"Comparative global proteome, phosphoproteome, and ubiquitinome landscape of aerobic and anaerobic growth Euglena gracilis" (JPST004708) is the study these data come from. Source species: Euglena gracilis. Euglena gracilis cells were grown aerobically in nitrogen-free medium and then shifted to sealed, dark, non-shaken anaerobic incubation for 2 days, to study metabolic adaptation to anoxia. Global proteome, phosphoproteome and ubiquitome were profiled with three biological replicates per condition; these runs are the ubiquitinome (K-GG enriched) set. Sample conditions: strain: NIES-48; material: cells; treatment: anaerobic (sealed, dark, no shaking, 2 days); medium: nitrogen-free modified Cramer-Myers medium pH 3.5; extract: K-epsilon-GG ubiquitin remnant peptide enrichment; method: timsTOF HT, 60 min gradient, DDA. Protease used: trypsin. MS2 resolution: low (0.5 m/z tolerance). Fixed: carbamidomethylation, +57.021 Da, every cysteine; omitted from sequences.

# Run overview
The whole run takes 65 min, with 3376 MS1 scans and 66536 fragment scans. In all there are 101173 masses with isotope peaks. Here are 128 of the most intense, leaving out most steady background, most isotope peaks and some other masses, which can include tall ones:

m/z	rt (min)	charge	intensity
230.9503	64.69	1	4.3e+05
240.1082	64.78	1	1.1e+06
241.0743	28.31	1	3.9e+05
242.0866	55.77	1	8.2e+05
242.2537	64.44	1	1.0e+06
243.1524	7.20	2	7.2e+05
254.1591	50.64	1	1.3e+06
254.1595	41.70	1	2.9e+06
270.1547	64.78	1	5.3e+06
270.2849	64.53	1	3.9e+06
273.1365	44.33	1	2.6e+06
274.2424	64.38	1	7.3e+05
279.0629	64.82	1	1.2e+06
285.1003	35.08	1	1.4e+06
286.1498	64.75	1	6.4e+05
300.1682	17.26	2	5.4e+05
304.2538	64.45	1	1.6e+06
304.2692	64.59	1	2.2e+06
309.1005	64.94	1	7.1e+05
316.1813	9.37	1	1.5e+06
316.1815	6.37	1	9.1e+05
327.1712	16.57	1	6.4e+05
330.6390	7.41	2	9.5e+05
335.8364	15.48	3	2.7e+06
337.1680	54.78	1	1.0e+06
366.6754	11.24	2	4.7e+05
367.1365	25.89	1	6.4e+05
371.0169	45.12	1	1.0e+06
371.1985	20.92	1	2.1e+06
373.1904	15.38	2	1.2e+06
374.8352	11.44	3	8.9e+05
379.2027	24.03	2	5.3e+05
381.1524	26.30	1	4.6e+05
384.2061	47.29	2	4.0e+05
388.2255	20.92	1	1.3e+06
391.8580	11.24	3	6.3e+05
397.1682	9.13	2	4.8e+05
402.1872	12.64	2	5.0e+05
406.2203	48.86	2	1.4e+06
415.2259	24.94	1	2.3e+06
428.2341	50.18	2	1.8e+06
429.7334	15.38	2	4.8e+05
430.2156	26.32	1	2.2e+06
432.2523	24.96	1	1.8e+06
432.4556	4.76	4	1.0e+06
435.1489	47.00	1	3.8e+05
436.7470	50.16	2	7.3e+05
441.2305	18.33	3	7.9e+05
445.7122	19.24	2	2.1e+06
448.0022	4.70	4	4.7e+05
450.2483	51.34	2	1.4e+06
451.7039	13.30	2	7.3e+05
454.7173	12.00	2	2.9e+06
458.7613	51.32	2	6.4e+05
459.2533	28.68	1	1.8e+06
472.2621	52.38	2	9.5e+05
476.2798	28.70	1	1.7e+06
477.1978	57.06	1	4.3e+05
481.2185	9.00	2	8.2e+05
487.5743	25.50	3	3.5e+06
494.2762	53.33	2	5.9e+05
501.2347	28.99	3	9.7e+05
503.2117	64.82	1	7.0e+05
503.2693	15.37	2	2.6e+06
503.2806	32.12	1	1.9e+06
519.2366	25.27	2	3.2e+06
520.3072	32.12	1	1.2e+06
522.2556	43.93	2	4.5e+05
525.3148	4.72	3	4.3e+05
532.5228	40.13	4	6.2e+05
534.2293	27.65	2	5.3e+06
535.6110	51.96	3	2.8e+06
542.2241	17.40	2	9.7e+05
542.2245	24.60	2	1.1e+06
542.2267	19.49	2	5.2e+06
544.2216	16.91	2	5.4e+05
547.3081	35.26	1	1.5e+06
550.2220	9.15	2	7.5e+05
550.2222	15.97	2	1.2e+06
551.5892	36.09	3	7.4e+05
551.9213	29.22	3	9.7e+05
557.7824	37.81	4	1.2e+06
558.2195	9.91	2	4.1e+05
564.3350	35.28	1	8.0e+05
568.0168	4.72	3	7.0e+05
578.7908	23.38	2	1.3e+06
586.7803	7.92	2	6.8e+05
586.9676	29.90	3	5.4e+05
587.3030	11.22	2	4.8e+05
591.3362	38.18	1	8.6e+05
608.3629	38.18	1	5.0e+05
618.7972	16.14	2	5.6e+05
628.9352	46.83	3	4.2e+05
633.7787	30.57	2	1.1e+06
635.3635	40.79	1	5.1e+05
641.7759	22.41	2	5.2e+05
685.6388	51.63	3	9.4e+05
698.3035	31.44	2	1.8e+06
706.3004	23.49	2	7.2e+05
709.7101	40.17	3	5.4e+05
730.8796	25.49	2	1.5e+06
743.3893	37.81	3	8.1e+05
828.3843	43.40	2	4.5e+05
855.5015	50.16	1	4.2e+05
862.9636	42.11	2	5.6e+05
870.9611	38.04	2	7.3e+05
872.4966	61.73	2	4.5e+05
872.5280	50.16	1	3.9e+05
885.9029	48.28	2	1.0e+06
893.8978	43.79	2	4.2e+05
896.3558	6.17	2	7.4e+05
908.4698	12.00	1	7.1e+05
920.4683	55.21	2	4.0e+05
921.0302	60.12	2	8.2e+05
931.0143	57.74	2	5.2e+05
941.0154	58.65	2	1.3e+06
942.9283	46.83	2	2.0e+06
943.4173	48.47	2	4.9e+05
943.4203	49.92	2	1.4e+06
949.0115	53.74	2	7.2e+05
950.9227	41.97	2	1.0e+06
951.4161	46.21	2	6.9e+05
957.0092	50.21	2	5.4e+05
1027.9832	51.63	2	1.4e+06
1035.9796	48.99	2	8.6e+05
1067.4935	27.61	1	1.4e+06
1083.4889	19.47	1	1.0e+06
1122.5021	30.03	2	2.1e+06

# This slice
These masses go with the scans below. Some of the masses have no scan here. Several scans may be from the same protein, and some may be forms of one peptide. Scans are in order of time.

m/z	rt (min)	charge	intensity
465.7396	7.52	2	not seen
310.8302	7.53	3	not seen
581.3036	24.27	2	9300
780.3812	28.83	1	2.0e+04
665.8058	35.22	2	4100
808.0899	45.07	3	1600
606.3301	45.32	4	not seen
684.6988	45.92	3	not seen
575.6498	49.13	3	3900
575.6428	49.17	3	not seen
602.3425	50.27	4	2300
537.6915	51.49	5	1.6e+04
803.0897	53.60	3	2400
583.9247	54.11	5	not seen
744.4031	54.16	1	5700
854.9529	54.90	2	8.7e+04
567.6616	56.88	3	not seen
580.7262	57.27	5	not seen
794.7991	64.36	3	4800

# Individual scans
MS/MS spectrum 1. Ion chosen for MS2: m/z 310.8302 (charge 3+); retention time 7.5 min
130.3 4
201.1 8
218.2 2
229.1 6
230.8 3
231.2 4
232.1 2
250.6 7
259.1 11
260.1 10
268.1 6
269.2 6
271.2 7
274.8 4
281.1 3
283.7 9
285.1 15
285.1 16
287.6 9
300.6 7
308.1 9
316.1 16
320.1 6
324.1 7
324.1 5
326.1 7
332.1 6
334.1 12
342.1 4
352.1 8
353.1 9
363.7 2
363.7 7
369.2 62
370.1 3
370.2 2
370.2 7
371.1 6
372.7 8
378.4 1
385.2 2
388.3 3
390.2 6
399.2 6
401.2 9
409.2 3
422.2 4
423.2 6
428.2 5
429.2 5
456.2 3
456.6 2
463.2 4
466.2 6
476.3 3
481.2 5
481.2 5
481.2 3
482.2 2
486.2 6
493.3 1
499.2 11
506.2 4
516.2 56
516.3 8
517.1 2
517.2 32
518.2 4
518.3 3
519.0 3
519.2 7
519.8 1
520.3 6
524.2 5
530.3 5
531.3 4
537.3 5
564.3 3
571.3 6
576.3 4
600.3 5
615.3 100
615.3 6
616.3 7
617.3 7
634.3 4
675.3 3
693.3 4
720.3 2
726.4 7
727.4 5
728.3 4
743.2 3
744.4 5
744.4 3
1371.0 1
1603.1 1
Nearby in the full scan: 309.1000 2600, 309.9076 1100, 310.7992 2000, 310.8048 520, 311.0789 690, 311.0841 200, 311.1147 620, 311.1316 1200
Peptide call: VSEVFHGR [high]
Identified fragments: y4 2+ (259.1); y5 2+ (308.1); b3 (316.1); y3-NH3 (352.1); y3 (369.2); y3 isotope (370.1); y6 2+ (372.7); y4-NH3 (499.2); y4 (516.2); y5 (615.3); y6-H2O (726.4); y6 (744.4)

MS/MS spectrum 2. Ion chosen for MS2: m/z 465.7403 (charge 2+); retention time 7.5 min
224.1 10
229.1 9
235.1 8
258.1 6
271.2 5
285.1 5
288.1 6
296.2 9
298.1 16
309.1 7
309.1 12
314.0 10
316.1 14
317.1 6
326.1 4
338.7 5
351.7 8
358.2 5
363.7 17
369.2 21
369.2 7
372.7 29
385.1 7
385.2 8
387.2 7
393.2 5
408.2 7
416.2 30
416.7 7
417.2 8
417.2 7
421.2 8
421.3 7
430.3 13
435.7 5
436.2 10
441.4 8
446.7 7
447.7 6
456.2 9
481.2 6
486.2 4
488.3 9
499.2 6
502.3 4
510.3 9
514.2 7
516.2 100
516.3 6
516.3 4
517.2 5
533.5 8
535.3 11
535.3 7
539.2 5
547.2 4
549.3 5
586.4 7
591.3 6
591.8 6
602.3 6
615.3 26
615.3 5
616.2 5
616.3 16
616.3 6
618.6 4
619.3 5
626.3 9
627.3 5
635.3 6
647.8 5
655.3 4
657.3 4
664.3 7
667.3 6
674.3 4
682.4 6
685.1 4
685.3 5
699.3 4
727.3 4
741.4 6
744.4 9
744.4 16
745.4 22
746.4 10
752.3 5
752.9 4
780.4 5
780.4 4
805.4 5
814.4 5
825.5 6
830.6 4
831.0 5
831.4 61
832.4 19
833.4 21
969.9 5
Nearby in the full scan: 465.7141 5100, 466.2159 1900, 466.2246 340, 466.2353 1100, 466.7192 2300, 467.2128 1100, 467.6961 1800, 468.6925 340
Same neutral mass as scan 1, at another charge and at about the same time. Shared peaks include scan 1's b3, y3, y4, y5, y6 and y6 2+.
Peptide call: VSEVFHGR [high]
Identified fragments: a3 (288.1); b3-H2O (298.1); b3 (316.1); y3 (369.2); y6 2+ (372.7); y7 2+ (416.2); y4-NH3 (499.2); y4 (516.2); y5 (615.3); b6 (699.3); y6-NH3 (727.3); y6 (744.4); y7-NH3 (814.4); y7 (831.4); y7 isotope (832.4)

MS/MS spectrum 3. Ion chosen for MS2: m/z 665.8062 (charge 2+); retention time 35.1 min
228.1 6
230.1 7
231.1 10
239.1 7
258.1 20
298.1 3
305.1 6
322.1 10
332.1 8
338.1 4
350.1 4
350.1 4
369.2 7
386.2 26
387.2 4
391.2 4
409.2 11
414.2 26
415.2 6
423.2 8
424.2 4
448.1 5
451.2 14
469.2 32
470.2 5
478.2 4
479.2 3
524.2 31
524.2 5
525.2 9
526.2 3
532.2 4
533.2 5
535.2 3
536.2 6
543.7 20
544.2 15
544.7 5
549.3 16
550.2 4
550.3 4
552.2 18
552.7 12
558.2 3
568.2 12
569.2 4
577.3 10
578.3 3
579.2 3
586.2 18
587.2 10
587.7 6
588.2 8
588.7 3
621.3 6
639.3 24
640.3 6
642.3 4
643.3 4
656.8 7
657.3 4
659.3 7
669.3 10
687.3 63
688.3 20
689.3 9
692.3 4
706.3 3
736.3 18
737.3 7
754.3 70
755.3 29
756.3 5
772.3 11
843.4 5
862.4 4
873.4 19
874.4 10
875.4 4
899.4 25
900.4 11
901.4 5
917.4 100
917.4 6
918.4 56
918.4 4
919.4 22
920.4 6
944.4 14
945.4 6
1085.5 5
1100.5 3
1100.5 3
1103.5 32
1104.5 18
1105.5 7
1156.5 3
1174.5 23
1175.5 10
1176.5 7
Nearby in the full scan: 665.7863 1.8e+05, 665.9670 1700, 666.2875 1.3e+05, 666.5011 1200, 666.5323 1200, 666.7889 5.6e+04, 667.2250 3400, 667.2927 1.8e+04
Peptide call: GVAWYDAVHTPD [high]
Identified fragments: b3 (228.1); y2 (231.1); y3 (332.1); a4 (386.2); b4 (414.2); b4 isotope (415.2); y4-H2O (451.2); y4 (469.2); y4 isotope (470.2); a5 (549.3); y9 2+ (552.2); y5 (568.2); y5 isotope (569.2); b5 (577.3); b5 isotope (578.3); y10 2+ (587.7); y6-H2O (621.3); y6 (639.3); y6 isotope (640.3); b6 (692.3); y7-H2O (736.3); y7-H2O isotope (737.3); y7 (754.3); y7 isotope (755.3); b8 (862.4); y8-H2O (899.4); y8-H2O isotope (900.4); y8 (917.4); y9-H2O (1085.5); b10 (1100.5); y9 (1103.5); y9 isotope (1104.5); y10-H2O (1156.5); y10 (1174.5); y10 isotope (1175.5)

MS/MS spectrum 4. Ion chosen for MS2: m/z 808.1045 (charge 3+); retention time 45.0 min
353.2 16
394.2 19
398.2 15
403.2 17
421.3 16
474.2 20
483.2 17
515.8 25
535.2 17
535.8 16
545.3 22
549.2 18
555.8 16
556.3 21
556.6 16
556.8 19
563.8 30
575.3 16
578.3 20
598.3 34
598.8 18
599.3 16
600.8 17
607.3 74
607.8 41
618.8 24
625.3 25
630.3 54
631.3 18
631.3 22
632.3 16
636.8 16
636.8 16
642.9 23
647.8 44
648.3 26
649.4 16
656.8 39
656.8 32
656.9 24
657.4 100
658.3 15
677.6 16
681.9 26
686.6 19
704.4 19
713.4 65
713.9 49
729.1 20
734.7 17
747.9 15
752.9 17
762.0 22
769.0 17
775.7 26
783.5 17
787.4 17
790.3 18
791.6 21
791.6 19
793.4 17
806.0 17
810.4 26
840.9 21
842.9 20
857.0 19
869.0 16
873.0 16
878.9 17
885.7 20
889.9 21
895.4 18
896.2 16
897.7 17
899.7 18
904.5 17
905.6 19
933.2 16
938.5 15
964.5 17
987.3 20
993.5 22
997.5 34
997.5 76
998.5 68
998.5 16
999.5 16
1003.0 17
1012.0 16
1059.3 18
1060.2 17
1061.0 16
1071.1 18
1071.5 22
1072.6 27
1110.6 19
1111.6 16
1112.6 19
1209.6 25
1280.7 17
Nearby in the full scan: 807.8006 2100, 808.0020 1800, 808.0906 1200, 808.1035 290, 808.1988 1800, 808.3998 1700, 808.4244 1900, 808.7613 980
Peptide call: ELKNGRLAM[Oxidation]IAVLGFYFQHAK [fairly high]
Identified fragments: b3-H2O (353.2); y4 (483.2); b11-H2O 2+ or b16 3+ (598.3); b11 2+ (607.3); y5 (630.3); y5 isotope (631.3); b12-H2O 2+ or b17 3+ (647.8); b12 2+ (657.4); b13 2+ (713.4); y6 (793.4); y8 (997.5); y9 (1110.6); y9 isotope (1111.6); y10 (1209.6); y11 (1280.7)

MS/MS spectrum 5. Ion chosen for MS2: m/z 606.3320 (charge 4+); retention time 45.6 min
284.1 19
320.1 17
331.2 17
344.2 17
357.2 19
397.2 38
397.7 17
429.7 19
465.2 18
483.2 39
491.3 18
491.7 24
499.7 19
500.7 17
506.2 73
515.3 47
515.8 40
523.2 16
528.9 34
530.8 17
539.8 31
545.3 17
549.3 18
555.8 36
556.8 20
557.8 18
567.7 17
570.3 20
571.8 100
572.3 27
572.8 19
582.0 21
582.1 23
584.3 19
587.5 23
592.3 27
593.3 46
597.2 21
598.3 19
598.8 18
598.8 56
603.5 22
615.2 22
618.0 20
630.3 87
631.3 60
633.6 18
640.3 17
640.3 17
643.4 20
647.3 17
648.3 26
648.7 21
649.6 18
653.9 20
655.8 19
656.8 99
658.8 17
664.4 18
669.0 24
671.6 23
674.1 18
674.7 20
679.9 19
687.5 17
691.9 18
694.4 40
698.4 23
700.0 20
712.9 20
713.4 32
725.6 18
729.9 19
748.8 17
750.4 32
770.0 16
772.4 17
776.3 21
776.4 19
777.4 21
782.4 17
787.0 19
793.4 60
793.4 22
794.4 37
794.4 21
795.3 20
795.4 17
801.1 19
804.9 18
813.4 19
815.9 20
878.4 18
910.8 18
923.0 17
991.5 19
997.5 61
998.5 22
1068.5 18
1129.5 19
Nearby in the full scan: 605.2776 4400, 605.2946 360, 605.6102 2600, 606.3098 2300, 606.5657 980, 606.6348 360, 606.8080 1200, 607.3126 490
The same neutral mass as scan 4, in a different charge state. The peaks in common include scan 4's b13 2+, y4, y5, y6 and y8.
Peptide call: ELKNGRLAM[Oxidation]IAVLGFYFQHAK [fairly high]
Identified fragments: y4 (483.2); b9 2+ (515.3); y9 2+ (555.8); b10 2+ (571.8); y5 (630.3); b12 2+ (656.8); b6 (698.4); b13 2+ (713.4); y6 (793.4); y8 (997.5); y8 isotope (998.5)

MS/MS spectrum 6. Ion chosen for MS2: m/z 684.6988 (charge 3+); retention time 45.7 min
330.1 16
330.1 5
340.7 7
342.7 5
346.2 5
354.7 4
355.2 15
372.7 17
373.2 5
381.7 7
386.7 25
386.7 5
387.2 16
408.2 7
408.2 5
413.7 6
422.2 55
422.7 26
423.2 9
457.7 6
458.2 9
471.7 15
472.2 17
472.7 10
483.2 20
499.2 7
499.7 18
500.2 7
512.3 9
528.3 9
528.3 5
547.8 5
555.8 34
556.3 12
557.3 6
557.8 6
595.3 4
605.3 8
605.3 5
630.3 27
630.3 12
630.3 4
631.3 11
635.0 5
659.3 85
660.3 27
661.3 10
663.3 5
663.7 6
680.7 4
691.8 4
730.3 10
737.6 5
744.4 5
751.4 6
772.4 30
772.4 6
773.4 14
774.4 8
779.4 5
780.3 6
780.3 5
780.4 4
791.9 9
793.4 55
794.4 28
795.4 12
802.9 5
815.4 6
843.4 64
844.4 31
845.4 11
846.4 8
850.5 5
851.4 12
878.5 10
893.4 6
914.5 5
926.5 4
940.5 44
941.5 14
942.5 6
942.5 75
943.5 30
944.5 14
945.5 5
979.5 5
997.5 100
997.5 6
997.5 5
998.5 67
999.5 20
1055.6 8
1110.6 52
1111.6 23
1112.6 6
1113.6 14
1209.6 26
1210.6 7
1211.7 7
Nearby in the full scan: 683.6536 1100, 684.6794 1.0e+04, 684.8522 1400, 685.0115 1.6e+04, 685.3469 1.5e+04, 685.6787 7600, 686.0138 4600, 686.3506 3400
Against scan 4, this peptide measures about 370.22 Da lighter. Shared peaks include scan 4's y4, y5, y6, y8, y9 and y10. Moved by the same mass, divided by the ion's charge: scan 4's b11 2+ to 422.2 (b8 2+ here), b12 2+ to 472.2 (b9 2+ here), b13 2+ to 528.3 (b10 2+ here).
Peptide call: NGRLAM[Oxidation]IAVLGFYFQHAK [high]
Identified fragments: b6 2+ (330.1); y3 (355.2); b7 2+ (386.7); b8 2+ (422.2); b9 2+ (472.2); y4 (483.2); b5 (512.3); b10 2+ (528.3); y9 2+ (555.8); y10 2+ (605.3); y5 (630.3); b6 (659.3); b6 isotope (660.3); b7 (772.4); y6 (793.4); y6 isotope (794.4); b8 (843.4); b8 isotope (844.4); y7 (940.5); y7 isotope (941.5); b9 (942.5); b9 isotope (943.5); y8-H2O (979.5); y8 (997.5); b10 (1055.6); y9 (1110.6); y9 isotope (1111.6); y10 (1209.6); y10 isotope (1210.6)

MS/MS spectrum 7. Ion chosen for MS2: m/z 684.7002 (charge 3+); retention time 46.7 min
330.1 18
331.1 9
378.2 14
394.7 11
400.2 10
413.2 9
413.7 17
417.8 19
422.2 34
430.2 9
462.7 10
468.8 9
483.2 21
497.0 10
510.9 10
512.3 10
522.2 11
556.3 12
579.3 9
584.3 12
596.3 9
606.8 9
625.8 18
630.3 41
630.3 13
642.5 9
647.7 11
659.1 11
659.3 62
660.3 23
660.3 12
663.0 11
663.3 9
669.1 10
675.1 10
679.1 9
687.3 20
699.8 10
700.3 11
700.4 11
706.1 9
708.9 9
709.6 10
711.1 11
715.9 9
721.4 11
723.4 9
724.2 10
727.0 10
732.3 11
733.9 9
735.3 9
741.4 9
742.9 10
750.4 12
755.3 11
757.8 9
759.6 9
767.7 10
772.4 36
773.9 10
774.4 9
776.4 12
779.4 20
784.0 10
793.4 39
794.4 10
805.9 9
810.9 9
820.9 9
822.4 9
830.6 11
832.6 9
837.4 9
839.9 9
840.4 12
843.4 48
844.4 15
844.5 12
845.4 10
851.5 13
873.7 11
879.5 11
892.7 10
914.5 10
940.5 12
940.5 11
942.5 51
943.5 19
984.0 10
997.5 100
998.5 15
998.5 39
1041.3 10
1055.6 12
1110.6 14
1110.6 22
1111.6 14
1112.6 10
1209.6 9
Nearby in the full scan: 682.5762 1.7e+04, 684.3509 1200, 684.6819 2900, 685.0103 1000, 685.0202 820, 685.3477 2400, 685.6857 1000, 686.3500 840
Same precursor as scan 6. Recurring here: scan 6's b10, y4, y5, y6, y7, y8, y9 and y10.
Peptide call: NGRLAM[Oxidation]IAVLGFYFQHAK [high]
Identified fragments: b6 2+ (330.1); b8 2+ (422.2); y4 (483.2); b5 (512.3); y5 (630.3); b6 (659.3); b6 isotope (660.3); b7 (772.4); y6 (793.4); y6 isotope (794.4); b8 (843.4); b8 isotope (844.4); y7 (940.5); b9 (942.5); b9 isotope (943.5); y8 (997.5); y8 isotope (998.5); b10 (1055.6); y9 (1110.6); y9 isotope (1111.6); y10 (1209.6)

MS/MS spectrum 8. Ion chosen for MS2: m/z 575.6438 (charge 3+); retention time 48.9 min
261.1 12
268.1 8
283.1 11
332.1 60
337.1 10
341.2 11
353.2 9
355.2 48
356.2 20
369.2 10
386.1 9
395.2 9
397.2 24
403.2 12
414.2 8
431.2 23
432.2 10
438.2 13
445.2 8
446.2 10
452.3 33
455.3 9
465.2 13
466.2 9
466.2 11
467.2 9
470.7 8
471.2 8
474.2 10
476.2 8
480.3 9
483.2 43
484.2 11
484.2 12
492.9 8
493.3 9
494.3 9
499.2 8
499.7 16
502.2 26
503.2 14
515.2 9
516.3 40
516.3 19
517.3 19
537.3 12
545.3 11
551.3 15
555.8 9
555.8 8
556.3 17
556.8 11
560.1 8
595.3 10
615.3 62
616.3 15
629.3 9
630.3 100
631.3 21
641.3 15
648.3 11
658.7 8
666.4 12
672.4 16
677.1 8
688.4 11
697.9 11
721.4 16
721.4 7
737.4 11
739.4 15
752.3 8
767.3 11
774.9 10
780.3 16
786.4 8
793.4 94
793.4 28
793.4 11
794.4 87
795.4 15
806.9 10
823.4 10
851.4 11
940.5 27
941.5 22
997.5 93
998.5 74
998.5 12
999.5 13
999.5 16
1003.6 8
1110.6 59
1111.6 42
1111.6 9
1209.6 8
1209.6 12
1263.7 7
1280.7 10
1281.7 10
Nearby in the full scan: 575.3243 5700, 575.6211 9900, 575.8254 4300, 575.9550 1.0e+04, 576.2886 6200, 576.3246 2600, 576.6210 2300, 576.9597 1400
Compared with scan 6, this peptide measures about 327.16 Da lighter. Shared peaks include scan 6's y4, y5, y6, y7, y8, y9, y9 2+ and y10. Moved by the same mass: scan 6's b6 to 332.1 (b3 here), b7 to 445.2 (b4 here), b8 to 516.3 (b5 here), b9 to 615.3 (b6 here).
Peptide call: LAM[Oxidation]IAVLGFYFQHAK [high]
Identified fragments: b3 (332.1); y3-H2O (337.1); y3 (355.2); b4 (445.2); y4-H2O or y12 3+ (465.2); y7 2+ (470.7); y4 (483.2); y4 isotope (484.2); y8 2+ (499.7); b5 (516.3); y9 2+ (556.3); b6 (615.3); b6 isotope (616.3); y5 (630.3); y5 isotope (631.3); y11 2+ (641.3); y12 2+ (697.9); y6 (793.4); y14 2+ (806.9); y7 (940.5); y8 (997.5); y8 isotope (998.5); y9 (1110.6); y9 isotope (1111.6); y10 (1209.6); y11-NH3 (1263.7); y11 (1280.7); y11 isotope (1281.7)

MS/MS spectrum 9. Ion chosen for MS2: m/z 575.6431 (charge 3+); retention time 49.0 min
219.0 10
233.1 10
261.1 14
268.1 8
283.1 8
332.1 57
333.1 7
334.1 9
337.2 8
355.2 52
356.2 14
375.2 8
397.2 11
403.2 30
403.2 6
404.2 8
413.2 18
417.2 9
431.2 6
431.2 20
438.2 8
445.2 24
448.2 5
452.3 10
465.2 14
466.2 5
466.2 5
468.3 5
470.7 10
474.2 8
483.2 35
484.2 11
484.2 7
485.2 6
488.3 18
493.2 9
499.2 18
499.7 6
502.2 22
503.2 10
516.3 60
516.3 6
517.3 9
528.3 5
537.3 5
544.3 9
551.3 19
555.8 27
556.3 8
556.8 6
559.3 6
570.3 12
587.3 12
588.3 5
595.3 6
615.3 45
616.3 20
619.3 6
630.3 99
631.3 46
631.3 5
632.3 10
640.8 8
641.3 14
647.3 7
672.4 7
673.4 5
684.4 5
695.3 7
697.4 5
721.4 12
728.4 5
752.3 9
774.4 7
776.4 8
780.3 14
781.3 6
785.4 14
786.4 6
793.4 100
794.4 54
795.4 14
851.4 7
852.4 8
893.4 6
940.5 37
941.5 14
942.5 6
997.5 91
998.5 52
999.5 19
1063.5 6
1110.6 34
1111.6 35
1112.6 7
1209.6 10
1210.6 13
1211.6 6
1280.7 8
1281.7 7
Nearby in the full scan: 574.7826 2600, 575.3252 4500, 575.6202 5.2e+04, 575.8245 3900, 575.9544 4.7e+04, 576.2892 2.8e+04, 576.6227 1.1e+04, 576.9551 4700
The same precursor as scan 8 and at about the same time. The peaks in common include scan 8's y7, y7 2+, y8, y9, y10, y11, y11 2+ and y12 2+.
Peptide call: LAM[Oxidation]IAVLGFYFQHAK [high]
Identified fragments: b3 (332.1); y3-H2O (337.2); y3 (355.2); y3 isotope (356.2); y6 2+ (397.2); a4 (417.2); b4 (445.2); y4-H2O or y12 3+ (465.2); y7 2+ (470.7); y4 (483.2); y4 isotope (484.2); a5 (488.3); y8 2+ (499.2); b5 (516.3); y9 2+ (555.8); a6 (587.3); b6 (615.3); b6 isotope (616.3); y5 (630.3); y5 isotope (631.3); y11 2+ (641.3); y12 2+ (697.4); b7 (728.4); y6-NH3 (776.4); b8 (785.4); b8 isotope (786.4); y6 (793.4); y6 isotope (794.4); y7 (940.5); y7 isotope (941.5); y8 (997.5); y8 isotope (998.5); y9 (1110.6); y10 (1209.6); y11 (1280.7); y11 isotope (1281.7)

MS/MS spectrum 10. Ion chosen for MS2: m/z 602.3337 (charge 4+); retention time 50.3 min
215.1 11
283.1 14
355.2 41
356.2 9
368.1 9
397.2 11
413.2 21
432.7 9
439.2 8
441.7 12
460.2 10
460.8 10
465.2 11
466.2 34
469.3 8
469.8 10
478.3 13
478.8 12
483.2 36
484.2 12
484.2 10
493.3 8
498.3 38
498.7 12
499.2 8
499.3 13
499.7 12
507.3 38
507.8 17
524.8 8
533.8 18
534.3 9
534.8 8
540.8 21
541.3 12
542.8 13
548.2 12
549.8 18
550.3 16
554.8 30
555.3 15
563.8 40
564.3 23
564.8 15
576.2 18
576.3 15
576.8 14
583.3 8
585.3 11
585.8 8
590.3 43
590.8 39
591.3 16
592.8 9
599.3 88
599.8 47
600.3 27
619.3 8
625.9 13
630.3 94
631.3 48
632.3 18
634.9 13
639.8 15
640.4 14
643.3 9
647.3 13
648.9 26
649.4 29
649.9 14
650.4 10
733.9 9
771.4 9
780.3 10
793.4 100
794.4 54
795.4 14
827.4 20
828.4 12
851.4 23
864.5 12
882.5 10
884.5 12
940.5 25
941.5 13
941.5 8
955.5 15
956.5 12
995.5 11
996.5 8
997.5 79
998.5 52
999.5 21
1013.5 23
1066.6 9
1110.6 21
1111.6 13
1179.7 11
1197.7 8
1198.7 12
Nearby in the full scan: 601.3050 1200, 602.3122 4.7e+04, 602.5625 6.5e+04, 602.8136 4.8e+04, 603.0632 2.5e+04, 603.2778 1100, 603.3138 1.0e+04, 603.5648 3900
Relative to scan 4, this peptide measures about 15.99 Da lighter. Recurring here: scan 4's y4, y5, y6, y8 and y9. Shifted by that mass, divided by the ion's charge: scan 4's b11 2+ to 599.3.
Peptide call: ELKNGRLAMIAVLGFYFQHAK [high]
Identified fragments: a2 (215.1); y3 (355.2); y3 isotope (356.2); b8 2+ (441.7); y4-NH3 (466.2); y4 (483.2); y4 isotope (484.2); b9 2+ (507.3); b10-H2O 2+ (554.8); b10 2+ (563.8); b11-H2O 2+ (590.3); b11 2+ (599.3); y5 (630.3); y5 isotope (631.3); b12 2+ (648.9); b14 2+ (733.9); y6 (793.4); y6 isotope (794.4); b8-H2O (864.5); b8 (882.5); y7 (940.5); y7 isotope (941.5); b9-H2O (995.5); y8 (997.5); y8 isotope (998.5); b9 (1013.5); y9 (1110.6); y9 isotope (1111.6); b11-H2O (1179.7); b11 (1197.7)

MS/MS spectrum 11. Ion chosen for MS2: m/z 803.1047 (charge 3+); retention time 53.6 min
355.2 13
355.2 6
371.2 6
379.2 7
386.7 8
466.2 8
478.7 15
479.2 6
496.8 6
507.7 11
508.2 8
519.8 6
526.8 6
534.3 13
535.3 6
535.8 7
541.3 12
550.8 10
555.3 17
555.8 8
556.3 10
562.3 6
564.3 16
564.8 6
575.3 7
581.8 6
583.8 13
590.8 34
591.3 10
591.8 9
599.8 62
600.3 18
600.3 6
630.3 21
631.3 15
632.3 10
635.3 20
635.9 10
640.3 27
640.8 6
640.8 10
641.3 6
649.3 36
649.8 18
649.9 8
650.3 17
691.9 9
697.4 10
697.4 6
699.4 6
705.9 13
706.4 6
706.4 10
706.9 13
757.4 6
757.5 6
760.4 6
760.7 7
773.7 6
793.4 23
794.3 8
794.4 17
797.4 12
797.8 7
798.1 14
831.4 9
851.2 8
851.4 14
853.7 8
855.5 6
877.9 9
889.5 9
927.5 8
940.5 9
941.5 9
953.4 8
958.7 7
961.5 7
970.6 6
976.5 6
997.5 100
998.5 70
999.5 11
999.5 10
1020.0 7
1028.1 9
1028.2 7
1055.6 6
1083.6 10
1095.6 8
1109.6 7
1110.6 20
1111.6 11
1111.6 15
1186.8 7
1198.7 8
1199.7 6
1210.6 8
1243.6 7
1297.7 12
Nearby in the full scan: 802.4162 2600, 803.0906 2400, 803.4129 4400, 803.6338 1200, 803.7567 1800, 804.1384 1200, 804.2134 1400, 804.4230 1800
Against scan 10, the neutral mass is about 0.99 Da heavier. The peaks in common include that scan's b11 2+, b12 2+, y3, y5, y6, y7, y8 and y9.
Peptide call: ELKN[Deamidated]GRLAMIAVLGFYFQHAK [fairly high]
Identified fragments: y3 (355.2); b3 (371.2); y4-NH3 (466.2); b9 2+ (507.7); b10 2+ (564.3); b11-H2O 2+ (590.8); b11 2+ (599.8); y5 (630.3); b12 2+ (649.3); b6 (699.4); b13 2+ (705.9); y6 (793.4); y6 isotope (794.3); parent-H2O 3+ (797.4); b16 2+ (889.5); y7 (940.5); y17 2+ (961.5); y8 (997.5); y8 isotope (998.5); y19 2+ (1083.6); b19 2+ (1095.6); y9 (1110.6); y9 isotope (1111.6); b11 (1198.7); b11 isotope (1199.7); b12 (1297.7)

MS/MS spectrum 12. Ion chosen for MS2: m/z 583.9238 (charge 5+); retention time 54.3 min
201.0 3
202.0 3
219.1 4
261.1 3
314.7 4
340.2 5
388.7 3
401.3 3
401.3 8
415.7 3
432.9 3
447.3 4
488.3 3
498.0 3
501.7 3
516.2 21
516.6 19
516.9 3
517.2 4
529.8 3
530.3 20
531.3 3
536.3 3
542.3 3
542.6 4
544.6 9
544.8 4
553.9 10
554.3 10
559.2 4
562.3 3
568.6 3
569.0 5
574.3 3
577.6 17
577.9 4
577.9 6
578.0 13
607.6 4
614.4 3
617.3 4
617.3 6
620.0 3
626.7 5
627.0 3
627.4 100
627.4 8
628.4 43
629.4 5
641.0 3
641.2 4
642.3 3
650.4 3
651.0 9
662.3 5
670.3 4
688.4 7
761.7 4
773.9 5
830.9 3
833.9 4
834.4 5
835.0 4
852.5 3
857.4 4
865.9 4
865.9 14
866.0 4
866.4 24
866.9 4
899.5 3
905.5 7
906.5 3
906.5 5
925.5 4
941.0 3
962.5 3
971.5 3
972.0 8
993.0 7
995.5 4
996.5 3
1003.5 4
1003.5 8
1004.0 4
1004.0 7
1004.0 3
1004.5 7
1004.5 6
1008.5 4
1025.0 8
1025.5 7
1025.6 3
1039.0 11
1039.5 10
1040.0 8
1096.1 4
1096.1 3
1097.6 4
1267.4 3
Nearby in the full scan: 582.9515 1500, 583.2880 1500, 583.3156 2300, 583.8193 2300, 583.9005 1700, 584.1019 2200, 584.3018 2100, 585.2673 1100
Peptide call: FRVSEVFHGRLAM[Oxidation]LAFAGALVPELLR [high]
Identified fragments: y3 (401.3); b13 3+ (516.2); y4 (530.3); y4 isotope (531.3); b14 3+ (553.9); b15 3+ (577.6); y5 (627.4); b13 2+ (773.9); b15 2+ (866.4); b18 2+ (1003.5); b19 2+ (1039.0)

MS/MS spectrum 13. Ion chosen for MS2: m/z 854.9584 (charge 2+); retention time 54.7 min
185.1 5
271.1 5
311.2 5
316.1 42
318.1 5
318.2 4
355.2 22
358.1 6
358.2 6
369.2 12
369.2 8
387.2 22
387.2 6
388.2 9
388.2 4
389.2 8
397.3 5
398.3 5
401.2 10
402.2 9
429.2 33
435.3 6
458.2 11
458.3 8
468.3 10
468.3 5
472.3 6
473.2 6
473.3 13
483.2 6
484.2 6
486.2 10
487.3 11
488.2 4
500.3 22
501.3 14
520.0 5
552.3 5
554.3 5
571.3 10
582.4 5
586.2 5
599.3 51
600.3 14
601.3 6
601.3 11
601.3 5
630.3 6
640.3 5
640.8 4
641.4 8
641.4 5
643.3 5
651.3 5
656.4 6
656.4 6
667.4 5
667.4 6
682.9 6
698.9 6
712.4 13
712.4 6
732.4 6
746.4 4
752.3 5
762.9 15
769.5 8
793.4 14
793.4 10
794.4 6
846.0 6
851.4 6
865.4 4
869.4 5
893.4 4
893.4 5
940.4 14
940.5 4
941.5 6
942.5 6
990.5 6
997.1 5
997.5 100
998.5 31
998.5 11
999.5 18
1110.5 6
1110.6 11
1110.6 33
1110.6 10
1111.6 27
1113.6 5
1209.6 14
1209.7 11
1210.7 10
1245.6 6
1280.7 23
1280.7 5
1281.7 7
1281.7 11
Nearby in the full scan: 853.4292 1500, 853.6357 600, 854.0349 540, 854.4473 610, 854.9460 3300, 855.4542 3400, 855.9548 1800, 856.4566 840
Relative to scan 9, the neutral mass is about 16.01 Da lighter. Recurring here: scan 9's y4, y5, y6, y7, y8, y9, y10 and y11. Shifted by that mass: that scan's b3 to 316.1, b4 to 429.2, b5 to 500.3, b6 to 599.3, b7 to 712.4.
Peptide call: LAMIAVLGFYFQHAK [high]
Identified fragments: b2 (185.1); b3 (316.1); y3 (355.2); a4 (401.2); b4 (429.2); a5 (472.3); y4 (483.2); b5 (500.3); a6 (571.3); b6 (599.3); b6 isotope (600.3); y5 (630.3); y11 2+ (640.8); b7 (712.4); y13 2+ (762.9); b8 (769.5); y6 (793.4); parent-H2O 2+ (846.0); y7 (940.4); y8 (997.5); y8 isotope (998.5); y9 (1110.6); y10 (1209.6); y11 (1280.7)

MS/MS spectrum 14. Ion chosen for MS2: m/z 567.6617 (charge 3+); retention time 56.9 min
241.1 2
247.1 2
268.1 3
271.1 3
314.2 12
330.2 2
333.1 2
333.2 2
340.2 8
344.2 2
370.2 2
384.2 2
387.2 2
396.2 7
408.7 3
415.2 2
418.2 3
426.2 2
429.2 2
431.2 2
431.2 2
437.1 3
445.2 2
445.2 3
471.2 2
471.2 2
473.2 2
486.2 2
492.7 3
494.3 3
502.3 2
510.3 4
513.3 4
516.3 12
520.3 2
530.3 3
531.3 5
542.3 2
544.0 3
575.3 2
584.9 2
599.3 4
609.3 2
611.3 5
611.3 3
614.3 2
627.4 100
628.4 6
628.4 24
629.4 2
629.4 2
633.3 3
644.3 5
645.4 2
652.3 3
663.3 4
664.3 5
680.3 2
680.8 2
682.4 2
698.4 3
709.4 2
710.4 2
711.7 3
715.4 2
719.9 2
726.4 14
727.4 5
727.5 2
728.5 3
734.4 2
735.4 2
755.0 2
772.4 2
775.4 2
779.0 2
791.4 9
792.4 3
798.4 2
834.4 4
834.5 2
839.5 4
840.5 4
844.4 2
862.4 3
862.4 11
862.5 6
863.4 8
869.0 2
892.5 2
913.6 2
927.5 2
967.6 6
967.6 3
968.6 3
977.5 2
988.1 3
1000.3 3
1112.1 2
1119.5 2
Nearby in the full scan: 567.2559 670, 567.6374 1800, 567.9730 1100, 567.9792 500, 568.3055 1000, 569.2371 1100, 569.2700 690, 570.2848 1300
Peptide call: LAM[Oxidation]LAFAGALVPELLR [high]
Identified fragments: b3-H2O or y5 2+ (314.2); b4 (445.2); b5 (516.3); y4 (530.3); y5 (627.4); y5 isotope (628.4); b6 (663.3); y6-NH3 (709.4); y6 (726.4); y6 isotope (727.4); b7 (734.4); b8 (791.4); b8 isotope (792.4); y7 (839.5); b9 (862.4); y9 (967.6)

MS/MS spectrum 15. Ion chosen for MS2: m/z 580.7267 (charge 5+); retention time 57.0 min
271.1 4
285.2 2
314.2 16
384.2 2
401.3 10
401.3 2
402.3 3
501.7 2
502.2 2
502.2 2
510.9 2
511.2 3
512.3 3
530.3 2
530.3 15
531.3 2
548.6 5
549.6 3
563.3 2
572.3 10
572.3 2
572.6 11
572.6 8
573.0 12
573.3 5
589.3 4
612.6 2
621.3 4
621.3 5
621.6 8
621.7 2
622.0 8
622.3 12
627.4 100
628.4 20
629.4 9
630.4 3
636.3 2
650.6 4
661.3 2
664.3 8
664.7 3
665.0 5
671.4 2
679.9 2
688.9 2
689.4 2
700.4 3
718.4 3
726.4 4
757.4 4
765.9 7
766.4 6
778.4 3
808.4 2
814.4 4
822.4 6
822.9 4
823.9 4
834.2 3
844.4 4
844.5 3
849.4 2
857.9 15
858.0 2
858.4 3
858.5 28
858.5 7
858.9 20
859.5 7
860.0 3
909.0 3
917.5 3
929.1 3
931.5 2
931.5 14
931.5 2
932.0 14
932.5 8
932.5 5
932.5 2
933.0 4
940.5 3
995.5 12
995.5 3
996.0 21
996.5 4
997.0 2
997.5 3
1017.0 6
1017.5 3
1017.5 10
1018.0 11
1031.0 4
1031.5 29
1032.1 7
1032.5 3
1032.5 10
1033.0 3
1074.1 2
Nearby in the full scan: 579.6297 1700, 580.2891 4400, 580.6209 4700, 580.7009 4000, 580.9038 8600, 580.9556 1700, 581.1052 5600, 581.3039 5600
Against scan 12, the neutral mass is about 15.99 Da lighter. The peaks in common include scan 12's y3, y4 and y5. Shifted by that mass, divided by the ion's charge: that scan's b15 2+ to 858.5, b15 3+ to 572.6, b18 2+ to 996.0.
Peptide call: FRVSEVFHGRLAMLAFAGALVPELLR [high]
Identified fragments: y5 2+ (314.2); y3 (401.3); y4 (530.3); y4 isotope (531.3); b15 3+ (572.6); y5 (627.4); y5 isotope (628.4); b6 (718.4); y6 (726.4); b15 2+ (858.5); b16 2+ (932.0); b18 2+ (996.0); y19 2+ (1018.0); b19 2+ or a9 (1031.5)

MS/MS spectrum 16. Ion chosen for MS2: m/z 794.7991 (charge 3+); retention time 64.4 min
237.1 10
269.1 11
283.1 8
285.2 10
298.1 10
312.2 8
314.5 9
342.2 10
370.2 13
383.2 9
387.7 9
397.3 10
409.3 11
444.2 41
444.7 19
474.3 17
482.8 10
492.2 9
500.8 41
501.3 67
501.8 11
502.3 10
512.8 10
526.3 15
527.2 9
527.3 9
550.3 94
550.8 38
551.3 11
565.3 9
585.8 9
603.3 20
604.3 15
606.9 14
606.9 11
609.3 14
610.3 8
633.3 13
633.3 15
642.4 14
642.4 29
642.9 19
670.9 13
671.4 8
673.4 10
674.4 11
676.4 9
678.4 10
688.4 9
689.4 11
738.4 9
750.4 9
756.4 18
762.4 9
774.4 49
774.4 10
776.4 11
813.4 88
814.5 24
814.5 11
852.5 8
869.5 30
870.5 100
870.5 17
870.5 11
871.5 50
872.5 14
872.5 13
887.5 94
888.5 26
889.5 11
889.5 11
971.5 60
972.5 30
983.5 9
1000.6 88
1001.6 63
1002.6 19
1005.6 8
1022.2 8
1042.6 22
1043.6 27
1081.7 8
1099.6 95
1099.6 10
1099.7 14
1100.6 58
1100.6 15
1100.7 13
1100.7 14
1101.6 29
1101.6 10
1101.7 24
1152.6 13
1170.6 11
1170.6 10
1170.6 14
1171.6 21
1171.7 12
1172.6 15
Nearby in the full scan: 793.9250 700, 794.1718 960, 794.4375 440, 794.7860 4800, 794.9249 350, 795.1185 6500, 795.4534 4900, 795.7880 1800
Peptide call: PITLTTFLLVLAGATGPIELWR [high]
Identified fragments: b3 (312.2); b8 2+ (444.2); y3 (474.3); b9 2+ (500.8); b5 (526.3); y10 2+ or b10 2+ (550.3); y11 2+ (585.8); y4 (603.3); b11 2+ (606.9); b6-H2O (609.3); y12 2+ or b12 2+ (642.4); b13 2+ (670.9); b7-H2O (756.4); b7 (774.4); y6 (813.4); y6 isotope (814.5); y7-H2O (852.5); b8-H2O or y16-H2O 2+ (869.5); y7 (870.5); b8 (887.5); b8 isotope (888.5); y8 (971.5); y8 isotope (972.5); b9 (1000.6); b9 isotope (1001.6); y9 (1042.6); b10-H2O or y10-H2O (1081.7); y10 (1099.6); y11 (1170.6)

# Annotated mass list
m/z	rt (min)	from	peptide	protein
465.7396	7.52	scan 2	VSEVFHGR	Lhca9
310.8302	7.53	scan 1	VSEVFHGR	Lhca9
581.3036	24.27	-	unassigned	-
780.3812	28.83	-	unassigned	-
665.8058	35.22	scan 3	GVAWYDAVHTPD	Lhca9
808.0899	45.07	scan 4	ELKNGRLAM[Oxidation]IAVLGFYFQHAK	Lhca9
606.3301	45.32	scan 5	ELKNGRLAM[Oxidation]IAVLGFYFQHAK	Lhca9
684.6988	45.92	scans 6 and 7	NGRLAM[Oxidation]IAVLGFYFQHAK	Lhca9
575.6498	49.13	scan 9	LAM[Oxidation]IAVLGFYFQHAK	Lhca9
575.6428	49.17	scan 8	LAM[Oxidation]IAVLGFYFQHAK	Lhca9
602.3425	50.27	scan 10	ELKNGRLAMIAVLGFYFQHAK	Lhca9
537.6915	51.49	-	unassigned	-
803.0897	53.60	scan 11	ELKN[Deamidated]GRLAMIAVLGFYFQHAK	Lhca9
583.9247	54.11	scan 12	FRVSEVFHGRLAM[Oxidation]LAFAGALVPELLR	Lhca9
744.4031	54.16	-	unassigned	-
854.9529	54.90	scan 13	LAMIAVLGFYFQHAK	Lhca9
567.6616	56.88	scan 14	LAM[Oxidation]LAFAGALVPELLR	Lhca9
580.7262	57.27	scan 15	FRVSEVFHGRLAMLAFAGALVPELLR	Lhca9
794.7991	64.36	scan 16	PITLTTFLLVLAGATGPIELWR	Lhca9

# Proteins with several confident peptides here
- Scans 1, 2, 3, 4, 5, 6, 7, 8, 9, 10, 11, 12, 13, 14, 15 and 16: 8 peptides of Chloroplast light-harvesting complex I protein (Lhca9, A8HPE0, Euglena gracilis). These scans cover residues 11-70 and 110-130 of its 556 residues.